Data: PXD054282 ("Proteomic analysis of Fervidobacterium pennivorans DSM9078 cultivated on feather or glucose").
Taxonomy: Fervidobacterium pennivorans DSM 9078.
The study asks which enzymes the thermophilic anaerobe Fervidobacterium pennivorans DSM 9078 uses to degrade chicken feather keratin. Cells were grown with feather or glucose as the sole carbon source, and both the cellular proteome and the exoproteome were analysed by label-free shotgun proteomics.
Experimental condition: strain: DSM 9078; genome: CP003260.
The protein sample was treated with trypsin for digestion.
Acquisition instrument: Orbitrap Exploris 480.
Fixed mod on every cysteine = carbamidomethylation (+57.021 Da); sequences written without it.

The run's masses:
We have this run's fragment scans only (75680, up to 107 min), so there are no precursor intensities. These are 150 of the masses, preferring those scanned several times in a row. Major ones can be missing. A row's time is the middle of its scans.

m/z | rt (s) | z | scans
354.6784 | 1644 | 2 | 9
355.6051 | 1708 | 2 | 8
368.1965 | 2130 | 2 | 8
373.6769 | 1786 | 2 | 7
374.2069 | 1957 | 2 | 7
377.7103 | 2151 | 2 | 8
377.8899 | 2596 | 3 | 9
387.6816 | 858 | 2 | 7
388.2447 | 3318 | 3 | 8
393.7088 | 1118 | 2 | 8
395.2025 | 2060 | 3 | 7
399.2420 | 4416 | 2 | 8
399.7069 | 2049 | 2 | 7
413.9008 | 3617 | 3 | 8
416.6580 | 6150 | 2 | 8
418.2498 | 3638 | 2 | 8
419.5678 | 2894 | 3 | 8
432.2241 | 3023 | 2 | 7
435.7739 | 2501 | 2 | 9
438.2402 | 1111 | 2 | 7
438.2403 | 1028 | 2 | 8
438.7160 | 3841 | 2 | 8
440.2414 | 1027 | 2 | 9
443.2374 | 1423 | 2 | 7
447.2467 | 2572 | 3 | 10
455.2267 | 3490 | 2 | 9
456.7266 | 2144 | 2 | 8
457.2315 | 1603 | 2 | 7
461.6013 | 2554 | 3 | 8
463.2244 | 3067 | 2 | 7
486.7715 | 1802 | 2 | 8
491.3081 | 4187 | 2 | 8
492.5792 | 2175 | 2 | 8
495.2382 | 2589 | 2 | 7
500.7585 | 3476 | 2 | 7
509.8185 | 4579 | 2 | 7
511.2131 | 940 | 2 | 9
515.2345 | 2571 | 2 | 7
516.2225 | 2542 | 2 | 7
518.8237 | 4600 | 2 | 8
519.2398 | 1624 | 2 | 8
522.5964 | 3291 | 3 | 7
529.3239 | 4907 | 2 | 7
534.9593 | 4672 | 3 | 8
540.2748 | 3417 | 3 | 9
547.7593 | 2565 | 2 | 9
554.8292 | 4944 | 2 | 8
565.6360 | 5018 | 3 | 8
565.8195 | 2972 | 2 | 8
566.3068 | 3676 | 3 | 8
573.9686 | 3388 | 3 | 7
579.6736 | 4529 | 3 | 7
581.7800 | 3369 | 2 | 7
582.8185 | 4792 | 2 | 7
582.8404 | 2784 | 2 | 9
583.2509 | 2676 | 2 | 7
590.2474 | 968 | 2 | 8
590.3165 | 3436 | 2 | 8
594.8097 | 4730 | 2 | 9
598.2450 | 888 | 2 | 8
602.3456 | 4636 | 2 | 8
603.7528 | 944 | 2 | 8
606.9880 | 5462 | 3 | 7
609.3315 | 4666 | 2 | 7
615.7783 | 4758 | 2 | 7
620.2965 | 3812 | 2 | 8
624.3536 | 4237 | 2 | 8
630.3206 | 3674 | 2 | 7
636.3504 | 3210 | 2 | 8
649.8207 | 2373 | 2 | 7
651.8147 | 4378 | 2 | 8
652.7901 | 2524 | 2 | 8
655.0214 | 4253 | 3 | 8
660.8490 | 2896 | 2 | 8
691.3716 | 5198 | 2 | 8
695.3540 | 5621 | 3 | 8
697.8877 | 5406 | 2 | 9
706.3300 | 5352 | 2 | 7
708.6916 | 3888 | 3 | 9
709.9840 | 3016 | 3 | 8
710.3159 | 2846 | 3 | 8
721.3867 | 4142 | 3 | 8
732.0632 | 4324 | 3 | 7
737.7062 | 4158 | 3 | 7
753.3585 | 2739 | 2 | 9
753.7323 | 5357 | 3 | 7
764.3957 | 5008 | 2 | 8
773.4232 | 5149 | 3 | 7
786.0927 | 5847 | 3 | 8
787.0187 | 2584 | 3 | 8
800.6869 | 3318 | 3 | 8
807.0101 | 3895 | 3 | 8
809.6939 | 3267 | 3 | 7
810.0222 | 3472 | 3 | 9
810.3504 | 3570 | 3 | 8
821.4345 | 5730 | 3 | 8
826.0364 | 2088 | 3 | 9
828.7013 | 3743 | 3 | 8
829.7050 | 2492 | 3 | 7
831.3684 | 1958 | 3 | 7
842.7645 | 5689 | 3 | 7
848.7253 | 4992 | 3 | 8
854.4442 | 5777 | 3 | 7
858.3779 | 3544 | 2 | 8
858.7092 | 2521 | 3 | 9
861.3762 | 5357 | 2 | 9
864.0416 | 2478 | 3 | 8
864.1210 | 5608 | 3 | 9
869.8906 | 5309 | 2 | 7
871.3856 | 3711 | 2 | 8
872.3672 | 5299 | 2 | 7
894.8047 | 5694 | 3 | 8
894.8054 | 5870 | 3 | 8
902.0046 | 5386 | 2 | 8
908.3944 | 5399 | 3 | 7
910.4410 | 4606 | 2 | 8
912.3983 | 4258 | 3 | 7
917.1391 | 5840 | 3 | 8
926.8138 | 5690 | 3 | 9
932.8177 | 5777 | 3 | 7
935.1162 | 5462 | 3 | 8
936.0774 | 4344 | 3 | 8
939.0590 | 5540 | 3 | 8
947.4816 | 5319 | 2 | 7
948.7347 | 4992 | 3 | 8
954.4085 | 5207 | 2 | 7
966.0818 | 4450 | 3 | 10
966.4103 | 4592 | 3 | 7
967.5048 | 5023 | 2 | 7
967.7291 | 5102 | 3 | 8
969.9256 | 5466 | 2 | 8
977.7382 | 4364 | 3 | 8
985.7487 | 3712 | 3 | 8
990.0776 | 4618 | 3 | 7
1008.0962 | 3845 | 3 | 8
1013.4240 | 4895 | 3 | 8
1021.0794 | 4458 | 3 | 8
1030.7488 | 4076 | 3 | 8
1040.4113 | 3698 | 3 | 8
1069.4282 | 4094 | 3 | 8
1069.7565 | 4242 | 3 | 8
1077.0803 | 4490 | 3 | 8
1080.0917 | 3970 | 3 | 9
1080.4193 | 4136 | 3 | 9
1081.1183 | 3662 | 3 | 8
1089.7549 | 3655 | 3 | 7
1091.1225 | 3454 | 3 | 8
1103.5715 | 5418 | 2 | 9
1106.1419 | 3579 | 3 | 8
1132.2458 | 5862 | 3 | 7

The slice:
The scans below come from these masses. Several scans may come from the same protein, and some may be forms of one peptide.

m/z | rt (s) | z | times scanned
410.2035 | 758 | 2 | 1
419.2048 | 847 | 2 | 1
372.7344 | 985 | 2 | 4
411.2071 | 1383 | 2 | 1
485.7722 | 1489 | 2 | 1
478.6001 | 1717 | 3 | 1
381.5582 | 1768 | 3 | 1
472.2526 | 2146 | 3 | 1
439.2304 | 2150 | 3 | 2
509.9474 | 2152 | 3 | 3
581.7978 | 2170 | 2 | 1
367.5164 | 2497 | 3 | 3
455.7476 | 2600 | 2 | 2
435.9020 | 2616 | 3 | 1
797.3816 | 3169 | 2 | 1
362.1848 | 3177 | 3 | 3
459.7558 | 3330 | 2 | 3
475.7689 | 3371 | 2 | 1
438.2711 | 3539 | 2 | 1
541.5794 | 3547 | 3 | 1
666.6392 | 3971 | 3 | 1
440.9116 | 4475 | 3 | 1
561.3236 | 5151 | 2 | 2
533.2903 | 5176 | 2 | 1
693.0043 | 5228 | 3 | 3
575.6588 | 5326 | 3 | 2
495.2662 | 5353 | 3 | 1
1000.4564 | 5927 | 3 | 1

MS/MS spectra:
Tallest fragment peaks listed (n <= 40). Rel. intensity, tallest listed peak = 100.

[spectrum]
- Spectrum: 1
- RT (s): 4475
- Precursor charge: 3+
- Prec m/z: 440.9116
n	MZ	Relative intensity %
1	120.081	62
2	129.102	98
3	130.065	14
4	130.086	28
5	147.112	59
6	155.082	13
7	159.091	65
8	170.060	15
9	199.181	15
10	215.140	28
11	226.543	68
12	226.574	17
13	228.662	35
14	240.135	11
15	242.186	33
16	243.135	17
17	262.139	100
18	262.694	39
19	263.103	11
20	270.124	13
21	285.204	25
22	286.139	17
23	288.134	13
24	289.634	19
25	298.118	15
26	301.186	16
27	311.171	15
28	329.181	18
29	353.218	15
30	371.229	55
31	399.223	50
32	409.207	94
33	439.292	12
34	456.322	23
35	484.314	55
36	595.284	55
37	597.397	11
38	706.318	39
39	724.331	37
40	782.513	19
Matched peaks:
y1 +K: 147.112
y2 +D: 262.139
y3 +F: 409.207
y4 +W: 595.284
y5 +E: 724.331
b2 +LK: 242.186
b3 +E: 371.229
b4 +I: 484.314
b5 +I: 597.397
y1-H2O: 129.102
y1-NH3: 130.086
y4-NH3++: 289.634
y5-H2O: 706.318
b3-H2O: 353.218
int. EI-CO: 215.140
int. EI: 243.135
int. FD: 263.103
imm(F): 120.081
imm(W): 159.091
Ranked matches: {"LKEIIEWFDK": "tentative, 50%", "LKEILEWFDK": "tentative, 50%"}
Source protein: Dipeptidyl aminopeptidase/acylaminoacyl peptidase (Ferpe_1527, H9UDK2)

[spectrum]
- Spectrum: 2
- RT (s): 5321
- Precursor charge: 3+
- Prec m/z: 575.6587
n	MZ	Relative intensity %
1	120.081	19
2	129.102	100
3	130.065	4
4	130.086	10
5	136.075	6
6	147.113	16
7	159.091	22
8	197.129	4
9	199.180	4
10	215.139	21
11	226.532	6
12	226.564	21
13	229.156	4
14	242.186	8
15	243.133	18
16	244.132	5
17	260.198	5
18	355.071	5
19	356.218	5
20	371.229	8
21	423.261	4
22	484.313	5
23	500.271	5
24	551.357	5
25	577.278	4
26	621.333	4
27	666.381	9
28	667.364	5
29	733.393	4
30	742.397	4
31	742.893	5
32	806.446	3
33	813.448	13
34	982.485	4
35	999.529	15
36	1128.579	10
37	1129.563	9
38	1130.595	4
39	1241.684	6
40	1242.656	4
Matched peaks:
y1 +K: 147.113
y2 +L: 260.198
y3 +Y: 423.261
y4 +K: 551.357
y5 +D: 666.381
y6 +F: 813.448
y7 +W: 999.529
y7++: 500.271
y8 +E: 1128.579
y9++ +I: 621.333
y11++ +EI: 742.397
y12++ +K: 806.446
b2 +LK: 242.186
b3 +E: 371.229
b4 +I: 484.313
b11++: 733.393
y1-H2O: 129.102
y1-NH3: 130.086
int. EI-CO: 215.139
int. EI: 243.133
int. DK: 244.132
int. EII: 356.218
int. WFDK: 577.278
imm(F): 120.081
imm(Y): 136.075
imm(W): 159.091
y11++ iso1: 742.893
Ranked matches: {"LKEIIEWFDKYLK": "tentative, 50%", "LKEILEWFDKYLK": "tentative, 50%"}
Source protein: Dipeptidyl aminopeptidase/acylaminoacyl peptidase (Ferpe_1527, H9UDK2)

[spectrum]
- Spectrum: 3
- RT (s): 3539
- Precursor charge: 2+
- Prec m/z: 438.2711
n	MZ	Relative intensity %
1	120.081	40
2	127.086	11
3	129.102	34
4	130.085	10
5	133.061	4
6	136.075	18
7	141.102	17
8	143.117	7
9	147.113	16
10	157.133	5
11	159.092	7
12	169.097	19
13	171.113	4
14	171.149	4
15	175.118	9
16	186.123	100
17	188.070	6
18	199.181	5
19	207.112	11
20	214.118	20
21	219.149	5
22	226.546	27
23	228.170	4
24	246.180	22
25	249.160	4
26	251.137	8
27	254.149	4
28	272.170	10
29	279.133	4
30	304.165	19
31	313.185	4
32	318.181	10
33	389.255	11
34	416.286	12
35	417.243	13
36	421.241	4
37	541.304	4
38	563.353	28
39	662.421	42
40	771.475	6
Matched peaks:
y1 +K: 147.113
y2 +V: 246.180
y4 +GI: 416.286
y5 +F: 563.353
y6 +V: 662.421
b2 +NV: 214.118
b3 +V: 313.185
y1-H2O: 129.102
y1-NH3: 130.085
y2-H2O: 228.170
a2: 186.123
int. GI-CO: 143.117
int. GI: 171.113
int. VFG: 304.165
int. FGI: 318.181
imm(F): 120.081
Ranked matches: {"NVVFGIVK": "confident, 98%"}
Source protein: Flagellar motor component (Ferpe_0035, H9U9K4)

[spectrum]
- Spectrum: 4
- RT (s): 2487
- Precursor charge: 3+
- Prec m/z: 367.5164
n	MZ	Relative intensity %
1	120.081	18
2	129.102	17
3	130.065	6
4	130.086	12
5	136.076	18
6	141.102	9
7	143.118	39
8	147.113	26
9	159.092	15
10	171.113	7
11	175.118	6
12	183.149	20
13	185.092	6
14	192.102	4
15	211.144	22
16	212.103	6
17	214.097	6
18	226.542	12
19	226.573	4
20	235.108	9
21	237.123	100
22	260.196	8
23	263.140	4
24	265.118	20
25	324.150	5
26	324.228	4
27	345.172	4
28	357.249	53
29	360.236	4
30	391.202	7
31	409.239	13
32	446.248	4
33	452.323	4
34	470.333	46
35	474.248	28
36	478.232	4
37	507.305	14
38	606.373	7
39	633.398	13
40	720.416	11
Matched peaks:
y1 +K: 147.113
y3 +PM[Oxidation]: 391.202
y4 +S: 478.232
y1-H2O: 129.102
y1-NH3: 130.086
imm(W): 159.092
Ranked matches: {"LWWHSPM[Oxidation]K": "fairly confident, 90%"}
Source protein: Dipeptidyl aminopeptidase/acylaminoacyl peptidase (Ferpe_1527, H9UDK2)
Probable co-eluting peptide: GLDPNVFGKR/3 at m/z 368.20, with b2 171.113, y1 175.118, y3 360.236, y4 507.305, y5 606.373, y6 720.416

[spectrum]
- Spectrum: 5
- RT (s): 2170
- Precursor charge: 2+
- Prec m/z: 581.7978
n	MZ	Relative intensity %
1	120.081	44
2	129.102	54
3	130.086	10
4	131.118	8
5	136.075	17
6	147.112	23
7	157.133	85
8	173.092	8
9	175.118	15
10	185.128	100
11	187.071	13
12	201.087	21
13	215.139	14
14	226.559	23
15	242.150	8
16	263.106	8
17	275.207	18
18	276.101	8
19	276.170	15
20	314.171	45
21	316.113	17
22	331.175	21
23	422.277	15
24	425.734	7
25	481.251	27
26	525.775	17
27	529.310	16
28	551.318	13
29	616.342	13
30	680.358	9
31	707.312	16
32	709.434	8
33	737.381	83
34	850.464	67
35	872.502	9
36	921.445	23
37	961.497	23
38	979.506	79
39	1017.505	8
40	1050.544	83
Matched peaks:
y1 +R: 175.118
y6: 707.312
y8 +TL: 921.445
b2 +IQ: 242.150
Ranked matches: {"IQTLGVTCDR": "fairly confident, 90%"}
Source protein: Phosphosugar isomerase (Ferpe_1024, H9UC89)

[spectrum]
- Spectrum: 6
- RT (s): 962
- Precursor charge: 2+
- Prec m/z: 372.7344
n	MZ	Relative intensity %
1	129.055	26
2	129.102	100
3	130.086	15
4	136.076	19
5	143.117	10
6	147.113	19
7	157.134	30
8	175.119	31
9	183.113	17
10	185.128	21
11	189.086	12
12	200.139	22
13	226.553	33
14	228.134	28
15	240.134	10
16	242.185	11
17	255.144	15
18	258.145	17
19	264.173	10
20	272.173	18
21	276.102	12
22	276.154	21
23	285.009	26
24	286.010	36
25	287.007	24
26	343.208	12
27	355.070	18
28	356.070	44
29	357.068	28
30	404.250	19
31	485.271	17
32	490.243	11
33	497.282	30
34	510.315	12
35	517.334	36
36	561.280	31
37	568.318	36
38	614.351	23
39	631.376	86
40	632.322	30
Matched peaks:
y1 +K: 147.113
y5: 517.334
y6 +N: 631.376
b2 +LN: 228.134
y1-H2O: 129.102
y1-NH3: 130.086
y6-NH3: 614.351
a2: 200.139
Ranked matches: {"LNGITVK": "tentative, 60%"}

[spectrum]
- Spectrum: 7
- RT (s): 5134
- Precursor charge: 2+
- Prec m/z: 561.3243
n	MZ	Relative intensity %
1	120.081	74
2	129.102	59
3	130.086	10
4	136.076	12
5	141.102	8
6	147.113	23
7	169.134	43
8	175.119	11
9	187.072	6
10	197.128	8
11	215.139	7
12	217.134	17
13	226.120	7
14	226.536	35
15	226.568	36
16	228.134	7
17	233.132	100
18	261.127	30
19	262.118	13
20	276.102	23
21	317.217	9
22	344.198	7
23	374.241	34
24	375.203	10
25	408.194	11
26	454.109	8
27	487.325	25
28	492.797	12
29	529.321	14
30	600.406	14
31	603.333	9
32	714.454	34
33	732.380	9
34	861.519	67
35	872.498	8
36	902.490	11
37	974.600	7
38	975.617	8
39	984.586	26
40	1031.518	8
Matched peaks:
y1 +K: 147.113
y3 +GI: 317.217
y4 +G: 374.241
y5 +L: 487.325
y6 +I: 600.406
y7 +N: 714.454
y8 +F: 861.519
y9 +L: 974.600
b2 +M[Oxidation]L: 261.127
b3 +F: 408.194
y1-H2O: 129.102
y1-NH3: 130.086
b2-CH4SO: 197.128
b3-CH4SO: 344.198
a2: 233.132
precursor-CH4SO++: 529.321
int. NI: 228.134
int. FN: 262.118
int. LFN: 375.203
imm(F): 120.081
Ranked matches: {"M[Oxidation]LFNILGGIK": "confident, 99%"}
Source protein: Adenylate kinase (adk, H9UD76)

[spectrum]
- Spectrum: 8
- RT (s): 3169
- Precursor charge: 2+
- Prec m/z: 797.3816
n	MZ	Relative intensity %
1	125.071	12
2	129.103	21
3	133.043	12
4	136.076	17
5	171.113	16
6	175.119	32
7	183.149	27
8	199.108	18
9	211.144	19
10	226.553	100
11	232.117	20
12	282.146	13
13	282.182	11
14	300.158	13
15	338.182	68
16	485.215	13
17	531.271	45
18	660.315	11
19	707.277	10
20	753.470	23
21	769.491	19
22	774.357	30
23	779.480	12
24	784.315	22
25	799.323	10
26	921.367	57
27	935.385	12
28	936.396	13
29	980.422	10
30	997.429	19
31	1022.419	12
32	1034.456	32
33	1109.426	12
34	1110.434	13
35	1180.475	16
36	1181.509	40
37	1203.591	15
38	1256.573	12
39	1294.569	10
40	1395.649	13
Matched peaks:
y1 +R: 175.119
y2 +Y: 338.182
y6: 784.315
y7 +H: 921.367
y8 +I: 1034.456
y9 +F: 1181.509
y11 +TL: 1395.649
b2 +TP: 199.108
b3 +T: 300.158
b11: 1256.573
b3-H2O: 282.146
a2: 171.113
imm(Y): 136.076
Ranked matches: {"TPTLFIHSDEDYR": "confident, 99%"}
Source protein: Dipeptidyl aminopeptidase/acylaminoacyl peptidase (Ferpe_1527, H9UDK2)

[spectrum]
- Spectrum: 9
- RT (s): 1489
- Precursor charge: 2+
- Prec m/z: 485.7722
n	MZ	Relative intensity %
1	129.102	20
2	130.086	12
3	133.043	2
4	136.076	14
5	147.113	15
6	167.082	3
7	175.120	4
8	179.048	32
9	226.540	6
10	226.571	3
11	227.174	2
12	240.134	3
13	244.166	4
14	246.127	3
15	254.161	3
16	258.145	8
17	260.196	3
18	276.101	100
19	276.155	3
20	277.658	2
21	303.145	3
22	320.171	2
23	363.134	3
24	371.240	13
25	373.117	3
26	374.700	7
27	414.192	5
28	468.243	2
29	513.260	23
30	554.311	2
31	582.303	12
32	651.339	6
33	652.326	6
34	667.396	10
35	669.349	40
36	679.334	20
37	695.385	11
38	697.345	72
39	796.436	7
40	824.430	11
Matched peaks:
y1 +K: 147.113
y2 +E: 276.155
b2 +YR: 320.171
b4 +VY: 582.303
b5 +I: 695.385
b6 +E: 824.430
y1-H2O: 129.102
y1-NH3: 130.086
y2-H2O: 258.145
b2-NH3: 303.145
a4: 554.311
a5: 667.396
a6: 796.436
imm(Y): 136.076
Ranked matches: {"YRVYIEK": "confident, 98%"}
Source protein: Adenylate kinase (adk, H9UD76)

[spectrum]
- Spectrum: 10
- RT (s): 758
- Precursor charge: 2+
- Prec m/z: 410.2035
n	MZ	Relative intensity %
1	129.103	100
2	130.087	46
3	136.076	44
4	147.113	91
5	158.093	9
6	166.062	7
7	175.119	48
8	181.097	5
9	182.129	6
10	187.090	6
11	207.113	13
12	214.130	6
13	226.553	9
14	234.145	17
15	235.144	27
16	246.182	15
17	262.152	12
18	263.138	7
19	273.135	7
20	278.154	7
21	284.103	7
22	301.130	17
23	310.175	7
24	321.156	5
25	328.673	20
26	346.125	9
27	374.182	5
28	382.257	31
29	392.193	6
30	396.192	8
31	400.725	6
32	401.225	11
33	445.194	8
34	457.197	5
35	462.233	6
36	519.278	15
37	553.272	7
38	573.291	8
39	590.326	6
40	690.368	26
Matched peaks:
y1 +K: 147.113
y2 +S: 234.145
y5 +GVE: 519.278
y6++ +H: 328.673
b2 +YH: 301.130
y1-H2O: 129.103
y1-NH3: 130.087
a2: 273.135
imm(Y): 136.076
Ranked matches: {"YHGVESK": "confident, 98%"}
Source protein: Dipeptidyl aminopeptidase/acylaminoacyl peptidase (Ferpe_1527, H9UDK2)

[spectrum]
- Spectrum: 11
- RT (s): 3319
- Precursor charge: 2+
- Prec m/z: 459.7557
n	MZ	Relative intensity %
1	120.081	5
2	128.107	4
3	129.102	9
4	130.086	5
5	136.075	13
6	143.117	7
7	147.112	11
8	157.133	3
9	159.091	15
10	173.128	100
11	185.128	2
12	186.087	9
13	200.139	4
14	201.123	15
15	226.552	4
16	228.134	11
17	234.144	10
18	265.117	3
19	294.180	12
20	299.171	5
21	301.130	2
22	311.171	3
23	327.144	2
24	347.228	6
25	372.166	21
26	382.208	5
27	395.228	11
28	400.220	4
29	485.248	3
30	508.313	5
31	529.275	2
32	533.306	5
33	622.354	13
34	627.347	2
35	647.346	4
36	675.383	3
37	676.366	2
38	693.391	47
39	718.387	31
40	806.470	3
Matched peaks:
y1 +K: 147.112
y2 +S: 234.144
y3 +I: 347.228
y4 +W: 533.306
y5 +N: 647.346
y6 +A: 718.387
b2 +SI: 201.123
y1-H2O: 129.102
y1-NH3: 130.086
a2: 173.128
int. IA-CO: 157.133
int. IA: 185.128
int. AN: 186.087
int. IAN: 299.171
int. NW: 301.130
int. ANW: 372.166
int. IANW: 485.248
imm(W): 159.091
Ranked matches: {"SIANWISK": "confident, 99%"}
Source protein: Dipeptidyl aminopeptidase/acylaminoacyl peptidase (Ferpe_1527, H9UDK2)

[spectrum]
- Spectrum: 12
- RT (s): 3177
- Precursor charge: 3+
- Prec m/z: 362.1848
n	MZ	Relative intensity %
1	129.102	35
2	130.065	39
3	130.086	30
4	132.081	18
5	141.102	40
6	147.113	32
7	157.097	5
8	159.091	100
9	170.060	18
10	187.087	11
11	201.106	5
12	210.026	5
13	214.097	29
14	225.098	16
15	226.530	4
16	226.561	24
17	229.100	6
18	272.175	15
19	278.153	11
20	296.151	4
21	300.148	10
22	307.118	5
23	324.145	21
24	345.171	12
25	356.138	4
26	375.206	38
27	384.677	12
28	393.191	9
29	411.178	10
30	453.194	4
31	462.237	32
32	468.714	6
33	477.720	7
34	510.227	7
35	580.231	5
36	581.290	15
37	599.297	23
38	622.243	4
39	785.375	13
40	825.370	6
Compared with scan 4, the neutral mass is about 15.99 Da lighter. Shared peaks include scan 4's y1. Moved by the same mass: that scan's y3 to 375.206, y4 to 462.237.
Matched peaks:
y1 +K: 147.113
y2 +M: 278.153
y3 +P: 375.206
y4 +S: 462.237
y5 +H: 599.297
y5++: 300.148
y6 +W: 785.375
y6++: 393.191
y1-H2O: 129.102
y1-NH3: 130.086
y5-H2O: 581.290
y6-NH3++: 384.677
y7-NH3++: 477.720
a2: 272.175
int. PM-CO: 201.106
int. HS: 225.098
int. PM: 229.100
int. WH-CO: 296.151
int. WH: 324.145
int. WHS: 411.178
int. HSPM: 453.194
int. WWH: 510.227
imm(W): 159.091
Ranked matches: {"LWWHSPMK": "confident, 99%"}
Source protein: Dipeptidyl aminopeptidase/acylaminoacyl peptidase (Ferpe_1527, H9UDK2)

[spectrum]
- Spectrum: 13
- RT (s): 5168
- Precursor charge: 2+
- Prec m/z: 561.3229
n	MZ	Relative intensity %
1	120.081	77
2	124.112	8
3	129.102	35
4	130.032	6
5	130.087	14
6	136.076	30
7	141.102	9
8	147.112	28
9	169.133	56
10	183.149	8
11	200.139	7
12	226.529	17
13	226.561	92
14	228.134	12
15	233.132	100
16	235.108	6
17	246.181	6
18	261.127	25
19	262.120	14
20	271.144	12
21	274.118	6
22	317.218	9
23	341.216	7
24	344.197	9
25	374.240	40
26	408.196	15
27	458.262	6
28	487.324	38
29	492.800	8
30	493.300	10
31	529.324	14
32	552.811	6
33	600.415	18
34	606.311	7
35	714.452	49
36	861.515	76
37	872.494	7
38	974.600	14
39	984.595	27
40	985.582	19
The same precursor as scan 7. Recurring here: scan 7's b3, y1, y3, y4, y5, y7, y8 and y9.
Matched peaks:
y1 +K: 147.112
y3 +GI: 317.218
y4 +G: 374.240
y5 +L: 487.324
y7 +NI: 714.452
y8 +F: 861.515
y9 +L: 974.600
b2 +M[Oxidation]L: 261.127
b3 +F: 408.196
y1-H2O: 129.102
y1-NH3: 130.087
b3-CH4SO: 344.197
a2: 233.132
precursor-CH4SO++: 529.324
precursor-NH3++: 552.811
int. NI-CO: 200.139
int. NI: 228.134
int. FN: 262.120
int. NIL: 341.216
imm(F): 120.081
Ranked matches: {"M[Oxidation]LFNILGGIK": "confident, 99%"}
Source protein: Adenylate kinase (adk, H9UD76)

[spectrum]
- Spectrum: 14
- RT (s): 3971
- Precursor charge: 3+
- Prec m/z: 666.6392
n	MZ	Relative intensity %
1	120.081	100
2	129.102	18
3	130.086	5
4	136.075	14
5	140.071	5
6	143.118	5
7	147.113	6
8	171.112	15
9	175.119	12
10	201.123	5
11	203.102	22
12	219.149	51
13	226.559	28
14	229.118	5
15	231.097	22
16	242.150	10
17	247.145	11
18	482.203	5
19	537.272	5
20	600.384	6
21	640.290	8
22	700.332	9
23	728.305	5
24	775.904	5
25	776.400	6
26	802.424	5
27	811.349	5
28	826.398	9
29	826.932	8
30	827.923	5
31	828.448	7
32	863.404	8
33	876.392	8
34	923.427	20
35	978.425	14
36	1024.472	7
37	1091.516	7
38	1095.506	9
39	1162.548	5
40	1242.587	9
Matched peaks:
y1 +K: 147.113
y5: 640.290
y7 +PW: 923.427
y8 +T: 1024.472
y9 +A: 1095.506
y10 +F: 1242.587
y14++: 876.392
b2 +FV: 247.145
y1-H2O: 129.102
y1-NH3: 130.086
a2: 219.149
int. VE-CO: 201.123
int. VE: 229.118
imm(F): 120.081
imm(Y): 136.075
Ranked matches: {"FVEDQHFATPWSNYEK": "fairly confident, 90%"}
Source protein: Dipeptidyl aminopeptidase/acylaminoacyl peptidase (Ferpe_1527, H9UDK2)

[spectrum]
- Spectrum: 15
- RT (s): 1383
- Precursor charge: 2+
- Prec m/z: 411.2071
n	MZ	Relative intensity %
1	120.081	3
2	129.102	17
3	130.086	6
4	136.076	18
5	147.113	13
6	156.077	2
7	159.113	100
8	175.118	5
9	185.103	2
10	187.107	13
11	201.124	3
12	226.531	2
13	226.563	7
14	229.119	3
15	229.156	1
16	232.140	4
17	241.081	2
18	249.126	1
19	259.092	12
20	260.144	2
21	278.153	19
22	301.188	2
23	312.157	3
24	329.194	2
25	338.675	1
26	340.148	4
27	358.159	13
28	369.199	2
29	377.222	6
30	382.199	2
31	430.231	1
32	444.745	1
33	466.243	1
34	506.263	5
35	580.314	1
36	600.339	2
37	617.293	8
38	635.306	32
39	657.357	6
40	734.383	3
Matched peaks:
y1 +K: 147.113
y2 +M: 278.153
y3 +V: 377.222
y4 +E: 506.263
y5 +E: 635.306
b2 +SV: 187.107
y1-H2O: 129.102
y1-NH3: 130.086
y2-H2O: 260.144
y5-H2O: 617.293
a2: 159.113
int. VE-CO: 201.124
int. VE: 229.119
int. EE-H2O: 241.081
int. EE: 259.092
int. VEE-H2O: 340.148
int. VEE: 358.159
Ranked matches: {"SVEEVMK": "confident, 99%"}
Source protein: Adenylate kinase (adk, H9UD76)

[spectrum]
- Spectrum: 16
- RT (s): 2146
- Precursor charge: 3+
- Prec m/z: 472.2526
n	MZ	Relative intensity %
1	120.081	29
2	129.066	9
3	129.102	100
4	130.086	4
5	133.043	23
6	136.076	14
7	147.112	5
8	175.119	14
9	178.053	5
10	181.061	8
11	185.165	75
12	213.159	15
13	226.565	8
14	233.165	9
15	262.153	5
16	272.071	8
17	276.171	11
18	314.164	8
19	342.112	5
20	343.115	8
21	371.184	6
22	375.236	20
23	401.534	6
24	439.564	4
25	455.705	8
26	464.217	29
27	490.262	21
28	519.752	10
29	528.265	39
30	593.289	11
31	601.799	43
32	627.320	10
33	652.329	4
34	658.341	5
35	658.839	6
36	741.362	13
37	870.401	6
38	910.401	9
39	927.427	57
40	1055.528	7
Matched peaks:
y1 +R: 175.119
y2 +S: 262.153
y3 +L: 375.236
y4 +D: 490.262
y5 +H: 627.320
y5++: 314.164
y6 +N: 741.362
y6++: 371.184
y7 +E: 870.401
y8 +G: 927.427
y8++: 464.217
y9 +K: 1055.528
y9++: 528.265
y10++ +F: 601.799
y10+++: 401.534
y11++ +I: 658.341
b2 +VI: 213.159
y8-NH3: 910.401
y8-NH3++: 455.705
y9-NH3++: 519.752
y10-NH3++: 593.289
a2: 185.165
int. FK: 276.171
imm(F): 120.081
y11++ iso1: 658.839
Ranked matches: {"VIFKGENHDLSR": "confident, 99%"}
Source protein: Dipeptidyl aminopeptidase/acylaminoacyl peptidase (Ferpe_1527, H9UDK2)

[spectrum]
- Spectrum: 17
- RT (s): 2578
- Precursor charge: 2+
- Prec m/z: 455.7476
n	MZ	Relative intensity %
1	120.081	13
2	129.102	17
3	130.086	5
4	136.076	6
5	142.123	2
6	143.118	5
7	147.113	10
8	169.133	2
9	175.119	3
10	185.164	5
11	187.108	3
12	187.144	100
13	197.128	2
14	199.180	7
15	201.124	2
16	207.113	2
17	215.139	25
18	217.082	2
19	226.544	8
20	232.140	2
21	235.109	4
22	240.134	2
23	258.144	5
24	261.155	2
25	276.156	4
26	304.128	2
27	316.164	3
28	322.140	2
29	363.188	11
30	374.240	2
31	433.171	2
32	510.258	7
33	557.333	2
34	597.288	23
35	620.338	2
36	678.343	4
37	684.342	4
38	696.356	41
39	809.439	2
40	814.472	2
Matched peaks:
y1 +K: 147.113
y2 +E: 276.156
y3 +S: 363.188
y4 +F: 510.258
y5 +S: 597.288
y6 +V: 696.356
y7 +L: 809.439
b2 +TL: 215.139
y1-H2O: 129.102
y1-NH3: 130.086
y2-H2O: 258.144
y6-H2O: 678.343
b2-H2O: 197.128
a2: 187.144
int. VS: 187.108
int. SF-CO: 207.113
int. SE: 217.082
int. SF: 235.109
int. SFS-H2O: 304.128
int. SFS: 322.140
imm(F): 120.081
Ranked matches: {"TLVSFSEK": "confident, 99%"}
Source protein: Flagellar motor component (Ferpe_0035, H9U9K4)

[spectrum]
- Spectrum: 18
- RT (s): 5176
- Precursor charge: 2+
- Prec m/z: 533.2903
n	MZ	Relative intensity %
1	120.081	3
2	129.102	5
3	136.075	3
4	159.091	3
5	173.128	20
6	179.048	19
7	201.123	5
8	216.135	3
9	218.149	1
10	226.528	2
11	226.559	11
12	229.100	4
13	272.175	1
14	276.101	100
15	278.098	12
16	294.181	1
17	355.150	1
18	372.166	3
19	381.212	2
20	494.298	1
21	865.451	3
Relative to scan 11, this peptide measures about 147.07 Da heavier. The peaks in common include scan 11's b2. Shifted by that mass: scan 11's y1 to 294.181 (y2 here), y2 to 381.212 (y3 here), y3 to 494.298 (y4 here), y6 to 865.451 (y7 here).
Matched peaks:
y2 +KF: 294.181
y3 +S: 381.212
y4 +I: 494.298
y7 +ANW: 865.451
b2 +SI: 201.123
a2: 173.128
imm(F): 120.081
imm(W): 159.091
Ranked matches: {"SIANWISKF": "fairly confident, 85%"}
Source protein: Dipeptidyl aminopeptidase/acylaminoacyl peptidase (Ferpe_1527, H9UDK2)

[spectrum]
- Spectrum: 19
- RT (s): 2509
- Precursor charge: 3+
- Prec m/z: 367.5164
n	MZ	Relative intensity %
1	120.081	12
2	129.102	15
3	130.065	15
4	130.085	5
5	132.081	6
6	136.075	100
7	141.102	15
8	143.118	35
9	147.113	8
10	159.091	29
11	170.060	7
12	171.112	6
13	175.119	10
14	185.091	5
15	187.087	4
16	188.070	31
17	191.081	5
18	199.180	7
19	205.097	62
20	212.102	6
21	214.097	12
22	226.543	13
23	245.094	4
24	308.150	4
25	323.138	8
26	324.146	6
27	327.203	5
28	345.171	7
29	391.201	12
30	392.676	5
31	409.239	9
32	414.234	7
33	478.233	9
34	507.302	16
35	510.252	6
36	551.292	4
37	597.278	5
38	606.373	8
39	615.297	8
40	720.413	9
The same precursor as scan 4 and at about the same time. Recurring here: that scan's y1, y3 and y4.
Matched peaks:
y1 +K: 147.113
y3 +PM[Oxidation]: 391.201
y4 +S: 478.233
y5 +H: 615.297
y5++: 308.150
y1-H2O: 129.102
y1-NH3: 130.085
y3-CH4SO: 327.203
y4-CH4SO: 414.234
y5-CH4SO: 551.292
y5-H2O: 597.278
y6-NH3++: 392.676
imm(W): 159.091
Ranked matches: {"LWWHSPM[Oxidation]K": "confident, 99%"}
Source protein: Dipeptidyl aminopeptidase/acylaminoacyl peptidase (Ferpe_1527, H9UDK2)

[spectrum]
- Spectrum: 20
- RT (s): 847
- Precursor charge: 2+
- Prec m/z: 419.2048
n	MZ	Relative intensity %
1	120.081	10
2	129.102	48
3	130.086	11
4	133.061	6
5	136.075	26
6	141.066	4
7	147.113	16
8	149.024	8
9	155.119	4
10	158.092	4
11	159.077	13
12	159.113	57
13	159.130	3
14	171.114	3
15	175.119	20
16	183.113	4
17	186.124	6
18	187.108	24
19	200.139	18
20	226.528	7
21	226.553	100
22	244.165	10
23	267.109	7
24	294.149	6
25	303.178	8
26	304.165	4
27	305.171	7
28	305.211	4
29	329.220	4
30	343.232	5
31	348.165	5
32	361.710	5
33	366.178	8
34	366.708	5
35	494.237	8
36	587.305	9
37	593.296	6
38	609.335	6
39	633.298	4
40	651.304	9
Compared with scan 15, this peptide measures about 16.00 Da heavier. Shared peaks include that scan's b2 and y1. Moved by the same mass: scan 15's y2 to 294.149, y5 to 651.304.
Matched peaks:
y1 +K: 147.113
y2 +M[Oxidation]: 294.149
y5 +EEV: 651.304
b2 +SV: 187.108
y1-H2O: 129.102
y1-NH3: 130.086
y3-CH4SO: 329.220
y5-CH4SO: 587.305
y5-H2O: 633.298
a2: 159.113
Ranked matches: {"SVEEVM[Oxidation]K": "fairly confident, 90%"}
Source protein: Adenylate kinase (adk, H9UD76)

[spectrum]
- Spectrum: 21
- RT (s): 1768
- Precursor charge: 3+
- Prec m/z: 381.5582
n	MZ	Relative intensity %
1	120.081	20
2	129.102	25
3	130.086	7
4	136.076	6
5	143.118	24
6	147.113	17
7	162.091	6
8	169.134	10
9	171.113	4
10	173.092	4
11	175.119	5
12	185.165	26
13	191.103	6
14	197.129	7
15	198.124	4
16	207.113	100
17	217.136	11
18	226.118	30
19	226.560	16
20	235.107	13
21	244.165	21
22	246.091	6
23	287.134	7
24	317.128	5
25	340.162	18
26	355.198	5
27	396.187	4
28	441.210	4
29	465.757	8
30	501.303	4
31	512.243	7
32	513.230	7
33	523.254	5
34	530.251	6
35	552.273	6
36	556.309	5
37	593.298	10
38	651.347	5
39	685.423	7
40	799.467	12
Matched peaks:
y1 +K: 147.113
y2 +P: 244.165
y4 +KE: 501.303
y6 +AI: 685.423
y7 +N: 799.467
y8++ +M: 465.757
y1-H2O: 129.102
y1-NH3: 130.086
y3-H2O: 355.198
a2: 185.165
int. MNA: 317.128
Ranked matches: {"VIMNAIKEPK": "confident, 99%"}
Source protein: Flagellar motor component (Ferpe_0035, H9U9K4)

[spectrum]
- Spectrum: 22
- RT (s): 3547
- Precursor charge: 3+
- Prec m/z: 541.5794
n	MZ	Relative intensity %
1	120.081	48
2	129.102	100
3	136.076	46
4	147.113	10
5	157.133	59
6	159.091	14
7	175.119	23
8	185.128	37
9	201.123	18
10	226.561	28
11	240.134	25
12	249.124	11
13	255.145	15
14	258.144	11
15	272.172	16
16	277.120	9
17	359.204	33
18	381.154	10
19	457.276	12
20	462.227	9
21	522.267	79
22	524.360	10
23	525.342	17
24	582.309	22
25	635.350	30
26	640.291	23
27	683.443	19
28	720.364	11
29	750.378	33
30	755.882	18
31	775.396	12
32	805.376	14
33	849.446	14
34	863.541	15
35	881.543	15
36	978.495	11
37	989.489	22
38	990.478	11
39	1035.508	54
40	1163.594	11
Matched peaks:
y1 +K: 147.113
y5: 640.291
b3 +DQH: 381.154
y1-H2O: 129.102
y2-H2O: 258.144
imm(F): 120.081
imm(Y): 136.076
imm(W): 159.091
Ranked matches: {"DQHFATPWSNYEK": "leaning, 65%"}
Source protein: Dipeptidyl aminopeptidase/acylaminoacyl peptidase (Ferpe_1527, H9UDK2), if the peptide is right

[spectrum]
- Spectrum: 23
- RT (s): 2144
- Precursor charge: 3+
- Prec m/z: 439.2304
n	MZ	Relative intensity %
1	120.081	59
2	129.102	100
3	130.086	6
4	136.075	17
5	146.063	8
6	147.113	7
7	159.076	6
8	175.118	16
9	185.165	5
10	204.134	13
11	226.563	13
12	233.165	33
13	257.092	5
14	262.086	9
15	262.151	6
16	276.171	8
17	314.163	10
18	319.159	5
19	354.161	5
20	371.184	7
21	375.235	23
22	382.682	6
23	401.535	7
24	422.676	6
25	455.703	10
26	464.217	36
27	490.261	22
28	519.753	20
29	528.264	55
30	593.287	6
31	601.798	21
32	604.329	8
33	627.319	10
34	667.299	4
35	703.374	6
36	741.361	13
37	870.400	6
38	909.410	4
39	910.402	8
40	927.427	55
Compared with scan 16, this peptide measures about 99.07 Da lighter. Recurring here: that scan's y6, y6++, y7, y8, y8++, y9++, y10++ and y10+++.
Matched peaks:
y1 +R: 175.118
y2 +S: 262.151
y3 +L: 375.235
y4 +D: 490.261
y5 +H: 627.319
y5++: 314.163
y6 +N: 741.361
y6++: 371.184
y7 +E: 870.400
y8 +G: 927.427
y8++: 464.217
y9++ +K: 528.264
y10++ +F: 601.798
y10+++: 401.535
y8-H2O: 909.410
y8-NH3: 910.402
y8-NH3++: 455.703
y9-NH3++: 519.753
y10-NH3++: 593.287
a2: 233.165
int. FK: 276.171
imm(F): 120.081
Ranked matches: {"IFKGENHDLSR": "confident, 99%"}
Source protein: Dipeptidyl aminopeptidase/acylaminoacyl peptidase (Ferpe_1527, H9UDK2)

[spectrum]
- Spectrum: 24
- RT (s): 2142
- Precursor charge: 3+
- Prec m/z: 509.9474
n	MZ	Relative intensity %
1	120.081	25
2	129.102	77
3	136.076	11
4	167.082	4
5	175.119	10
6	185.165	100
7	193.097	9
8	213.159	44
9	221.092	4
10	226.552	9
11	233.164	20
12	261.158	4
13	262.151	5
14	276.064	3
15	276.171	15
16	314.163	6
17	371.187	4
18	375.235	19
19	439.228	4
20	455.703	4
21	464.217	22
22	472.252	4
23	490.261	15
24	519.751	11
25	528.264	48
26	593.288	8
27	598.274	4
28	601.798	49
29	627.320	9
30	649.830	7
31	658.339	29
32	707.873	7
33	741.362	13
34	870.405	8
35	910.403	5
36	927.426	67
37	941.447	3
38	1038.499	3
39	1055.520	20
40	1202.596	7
Against scan 16, this peptide measures about 113.08 Da heavier. The peaks in common include scan 16's y6++, y7, y8, y8++, y9, y9++, y10++ and y11++. Moved by the same mass, divided by the ion's charge: scan 16's y10+++ to 439.228 (y11+++ here).
Matched peaks:
y1 +R: 175.119
y2 +S: 262.151
y3 +L: 375.235
y4 +D: 490.261
y5 +H: 627.320
y5++: 314.163
y6 +N: 741.362
y6++: 371.187
y7 +E: 870.405
y8 +G: 927.426
y8++: 464.217
y9 +K: 1055.520
y9++: 528.264
y10 +F: 1202.596
y10++: 601.798
y11++ +I: 658.339
y11+++: 439.228
y12++ +V: 707.873
b2 +LV: 213.159
y4-H2O: 472.252
y8-NH3: 910.403
y8-NH3++: 455.703
y9-NH3: 1038.499
y9-NH3++: 519.751
y10-NH3++: 593.288
y11-NH3++: 649.830
a2: 185.165
int. IF-CO: 233.164
int. IF: 261.158
int. FK: 276.171
imm(F): 120.081
Ranked matches: {"LVIFKGENHDLSR": "confident, 99%"}
Source protein: Dipeptidyl aminopeptidase/acylaminoacyl peptidase (Ferpe_1527, H9UDK2)

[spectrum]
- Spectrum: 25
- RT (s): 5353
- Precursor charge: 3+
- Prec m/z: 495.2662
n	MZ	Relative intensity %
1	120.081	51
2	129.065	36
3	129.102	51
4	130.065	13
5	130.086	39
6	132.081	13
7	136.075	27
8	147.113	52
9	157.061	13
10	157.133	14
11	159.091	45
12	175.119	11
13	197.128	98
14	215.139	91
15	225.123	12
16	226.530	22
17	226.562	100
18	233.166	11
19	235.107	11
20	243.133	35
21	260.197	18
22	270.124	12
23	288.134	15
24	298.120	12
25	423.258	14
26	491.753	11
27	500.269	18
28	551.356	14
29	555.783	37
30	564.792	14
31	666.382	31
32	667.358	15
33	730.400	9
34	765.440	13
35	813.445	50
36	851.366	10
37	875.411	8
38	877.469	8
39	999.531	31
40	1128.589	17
Matched peaks:
y1 +K: 147.113
y2 +L: 260.197
y3 +Y: 423.258
y4 +K: 551.356
y5 +D: 666.382
y6 +F: 813.445
y7 +W: 999.531
y7++: 500.269
y8++ +E: 564.792
b2 +EI: 243.133
y1-H2O: 129.102
y1-NH3: 130.086
y7-NH3++: 491.753
y8-H2O++: 555.783
b2-H2O: 225.123
a2: 215.139
imm(F): 120.081
imm(Y): 136.075
imm(W): 159.091
Ranked matches: {"EIIEWFDKYLK": "tentative, 50%", "EILEWFDKYLK": "tentative, 50%"}
Source protein: Dipeptidyl aminopeptidase/acylaminoacyl peptidase (Ferpe_1527, H9UDK2)

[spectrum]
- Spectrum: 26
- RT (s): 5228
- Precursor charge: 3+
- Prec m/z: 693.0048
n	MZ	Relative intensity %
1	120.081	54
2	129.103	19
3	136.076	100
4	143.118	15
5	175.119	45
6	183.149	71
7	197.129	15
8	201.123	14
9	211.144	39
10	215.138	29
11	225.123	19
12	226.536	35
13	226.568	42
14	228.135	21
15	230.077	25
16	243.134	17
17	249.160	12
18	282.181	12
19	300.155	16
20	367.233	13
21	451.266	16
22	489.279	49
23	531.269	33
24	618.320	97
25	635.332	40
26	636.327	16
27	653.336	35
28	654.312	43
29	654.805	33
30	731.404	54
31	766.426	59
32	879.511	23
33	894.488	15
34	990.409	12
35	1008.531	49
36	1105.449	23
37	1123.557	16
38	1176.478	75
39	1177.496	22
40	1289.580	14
Matched peaks: -
Ranked matches: not identified

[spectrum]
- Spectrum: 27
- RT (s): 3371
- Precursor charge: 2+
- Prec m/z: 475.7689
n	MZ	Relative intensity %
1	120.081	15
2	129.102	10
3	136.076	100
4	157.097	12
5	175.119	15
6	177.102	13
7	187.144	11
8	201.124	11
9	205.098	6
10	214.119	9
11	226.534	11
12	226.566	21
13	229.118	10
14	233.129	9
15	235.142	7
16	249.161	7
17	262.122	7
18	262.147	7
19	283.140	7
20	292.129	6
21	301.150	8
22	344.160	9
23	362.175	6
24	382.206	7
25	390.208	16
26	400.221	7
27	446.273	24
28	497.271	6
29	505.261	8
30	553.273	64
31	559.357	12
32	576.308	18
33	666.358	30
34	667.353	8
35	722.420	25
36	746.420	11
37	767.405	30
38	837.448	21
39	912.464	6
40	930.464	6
Matched peaks:
y1 +R: 175.119
y4 +GTL: 446.273
y5 +I: 559.357
y6 +Y: 722.420
y7 +D: 837.448
b2 +ID: 229.118
b4 +YI: 505.261
a2: 201.124
imm(Y): 136.076
Ranked matches: {"IDYIGTLR": "confident, 99%"}
Source protein: Flagellar motor component (Ferpe_0035, H9U9K4)

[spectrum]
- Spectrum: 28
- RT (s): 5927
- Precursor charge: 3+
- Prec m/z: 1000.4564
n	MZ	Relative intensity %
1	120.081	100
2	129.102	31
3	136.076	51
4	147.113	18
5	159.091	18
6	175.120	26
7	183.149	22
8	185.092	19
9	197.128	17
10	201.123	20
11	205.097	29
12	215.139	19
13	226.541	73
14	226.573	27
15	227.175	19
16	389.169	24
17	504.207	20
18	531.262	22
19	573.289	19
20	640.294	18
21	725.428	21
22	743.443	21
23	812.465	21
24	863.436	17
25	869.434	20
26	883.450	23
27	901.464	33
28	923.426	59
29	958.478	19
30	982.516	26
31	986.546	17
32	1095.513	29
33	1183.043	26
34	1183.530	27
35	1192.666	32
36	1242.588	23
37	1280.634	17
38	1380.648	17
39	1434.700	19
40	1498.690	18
Against scan 14, this peptide measures about 1001.45 Da heavier. The peaks in common include scan 14's y1, y5, y7, y9 and y10.
Matched peaks:
y1 +K: 147.113
y5: 640.294
y7 +PW: 923.426
y9 +AT: 1095.513
y10 +F: 1242.588
y19++: 1183.043
b2 +FG: 205.097
y1-H2O: 129.102
b5-H2O: 504.207
imm(F): 120.081
imm(Y): 136.076
imm(W): 159.091
Ranked matches: {"FGTTDIGYFFVEDQHFATPWSNYEK": "fairly confident, 90%"}
Source protein: Dipeptidyl aminopeptidase/acylaminoacyl peptidase (Ferpe_1527, H9UDK2)

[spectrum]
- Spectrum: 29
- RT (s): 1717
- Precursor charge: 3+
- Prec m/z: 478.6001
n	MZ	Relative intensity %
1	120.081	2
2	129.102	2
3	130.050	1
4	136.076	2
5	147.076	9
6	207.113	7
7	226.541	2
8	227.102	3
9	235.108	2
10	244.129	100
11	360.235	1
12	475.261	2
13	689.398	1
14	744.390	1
Matched peaks:
y3 +GRK: 360.235
y4 +D: 475.261
y6 +TL: 689.398
y1-H2O: 129.102
imm(F): 120.081
Ranked matches: {"NQNKLFTLDGRK": "fairly confident, 90%"}
Source protein: Adenylate kinase (adk, H9UD76)

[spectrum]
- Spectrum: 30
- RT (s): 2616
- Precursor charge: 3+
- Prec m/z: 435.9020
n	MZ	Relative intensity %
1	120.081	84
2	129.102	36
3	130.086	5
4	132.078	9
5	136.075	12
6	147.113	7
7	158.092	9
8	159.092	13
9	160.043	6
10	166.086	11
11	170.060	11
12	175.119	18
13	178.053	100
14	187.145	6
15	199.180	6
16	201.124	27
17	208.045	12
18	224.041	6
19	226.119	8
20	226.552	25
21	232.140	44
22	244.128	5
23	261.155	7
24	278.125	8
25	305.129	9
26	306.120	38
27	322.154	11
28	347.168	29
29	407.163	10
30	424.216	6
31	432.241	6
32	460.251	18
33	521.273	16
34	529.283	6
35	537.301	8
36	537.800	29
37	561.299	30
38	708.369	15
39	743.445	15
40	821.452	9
Against scan 29, the neutral mass is about 128.09 Da lighter. Shifted by that mass: scan 29's y3 to 232.140 (y2 here), y4 to 347.168 (y3 here), y6 to 561.299 (y5 here).
Matched peaks:
y1 +R: 175.119
y2 +G: 232.140
y3 +D: 347.168
y4 +L: 460.251
y5 +T: 561.299
y6 +F: 708.369
y7 +L: 821.452
y1-NH3: 158.092
imm(F): 120.081
Ranked matches: {"NQNKLFTLDGR": "confident, 99%"}
Source protein: Adenylate kinase (adk, H9UD76)

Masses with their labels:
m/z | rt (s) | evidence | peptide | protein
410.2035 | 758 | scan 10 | YHGVESK | Dipeptidyl aminopeptidase/acylaminoacyl peptidase (H9UDK2)
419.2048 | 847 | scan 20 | SVEEVM[Oxidation]K | adk
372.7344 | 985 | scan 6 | LNGITVK (uncertain) | -
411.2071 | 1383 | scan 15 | SVEEVMK | adk
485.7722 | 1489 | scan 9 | YRVYIEK | adk
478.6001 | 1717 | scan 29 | NQNKLFTLDGRK | adk
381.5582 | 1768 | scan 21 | VIMNAIKEPK | Flagellar motor component (H9U9K4)
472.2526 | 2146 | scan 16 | VIFKGENHDLSR | Dipeptidyl aminopeptidase/acylaminoacyl peptidase (H9UDK2)
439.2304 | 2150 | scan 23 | IFKGENHDLSR | Dipeptidyl aminopeptidase/acylaminoacyl peptidase (H9UDK2)
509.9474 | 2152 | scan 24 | LVIFKGENHDLSR | Dipeptidyl aminopeptidase/acylaminoacyl peptidase (H9UDK2)
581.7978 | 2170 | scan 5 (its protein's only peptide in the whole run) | IQTLGVTCDR | Phosphosugar isomerase (H9UC89) (rests on one peptide)
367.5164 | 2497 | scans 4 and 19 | LWWHSPM[Oxidation]K | Dipeptidyl aminopeptidase/acylaminoacyl peptidase (H9UDK2)
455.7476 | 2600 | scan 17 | TLVSFSEK | Flagellar motor component (H9U9K4)
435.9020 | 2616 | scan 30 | NQNKLFTLDGR | adk
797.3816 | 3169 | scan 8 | TPTLFIHSDEDYR | Dipeptidyl aminopeptidase/acylaminoacyl peptidase (H9UDK2)
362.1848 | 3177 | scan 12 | LWWHSPMK | Dipeptidyl aminopeptidase/acylaminoacyl peptidase (H9UDK2)
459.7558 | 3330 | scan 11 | SIANWISK | Dipeptidyl aminopeptidase/acylaminoacyl peptidase (H9UDK2)
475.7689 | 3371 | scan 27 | IDYIGTLR | Flagellar motor component (H9U9K4)
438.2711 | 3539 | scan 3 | NVVFGIVK | Flagellar motor component (H9U9K4)
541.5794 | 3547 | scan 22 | DQHFATPWSNYEK (uncertain) | Dipeptidyl aminopeptidase/acylaminoacyl peptidase (H9UDK2), if the peptide is right
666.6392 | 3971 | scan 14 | FVEDQHFATPWSNYEK | Dipeptidyl aminopeptidase/acylaminoacyl peptidase (H9UDK2)
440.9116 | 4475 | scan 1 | LKEIIEWFDK (I or L uncertain) | Dipeptidyl aminopeptidase/acylaminoacyl peptidase (H9UDK2)
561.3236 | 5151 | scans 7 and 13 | M[Oxidation]LFNILGGIK | adk
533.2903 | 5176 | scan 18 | SIANWISKF | Dipeptidyl aminopeptidase/acylaminoacyl peptidase (H9UDK2)
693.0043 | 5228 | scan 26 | unknown | -
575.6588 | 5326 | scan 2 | LKEIIEWFDKYLK (I or L uncertain) | Dipeptidyl aminopeptidase/acylaminoacyl peptidase (H9UDK2)
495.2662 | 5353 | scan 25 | EIIEWFDKYLK (I or L uncertain) | Dipeptidyl aminopeptidase/acylaminoacyl peptidase (H9UDK2)
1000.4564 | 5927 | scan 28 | FGTTDIGYFFVEDQHFATPWSNYEK | Dipeptidyl aminopeptidase/acylaminoacyl peptidase (H9UDK2)

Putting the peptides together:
- Scans 1, 2, 4, 8, 10, 11, 12, 14, 16, 18, 19, 23, 24, 25 and 28: 13 peptides of Dipeptidyl aminopeptidase/acylaminoacyl peptidase (Ferpe_1527, H9UDK2). These scans cover residues 549-589, 596-608, 623-642 and 653-665 of its 668 residues. Scan 22 may belong here too.
- Scans 3, 17, 21 and 27: 4 peptides of Flagellar motor component (Ferpe_0035, H9U9K4). These scans cover residues 54-87 of its 262 residues.
- Scans 7, 9, 13, 15, 20, 29 and 30: 5 peptides of Adenylate kinase (adk, H9UD76). These scans cover residues 172-178 and 188-216 of its 218 residues.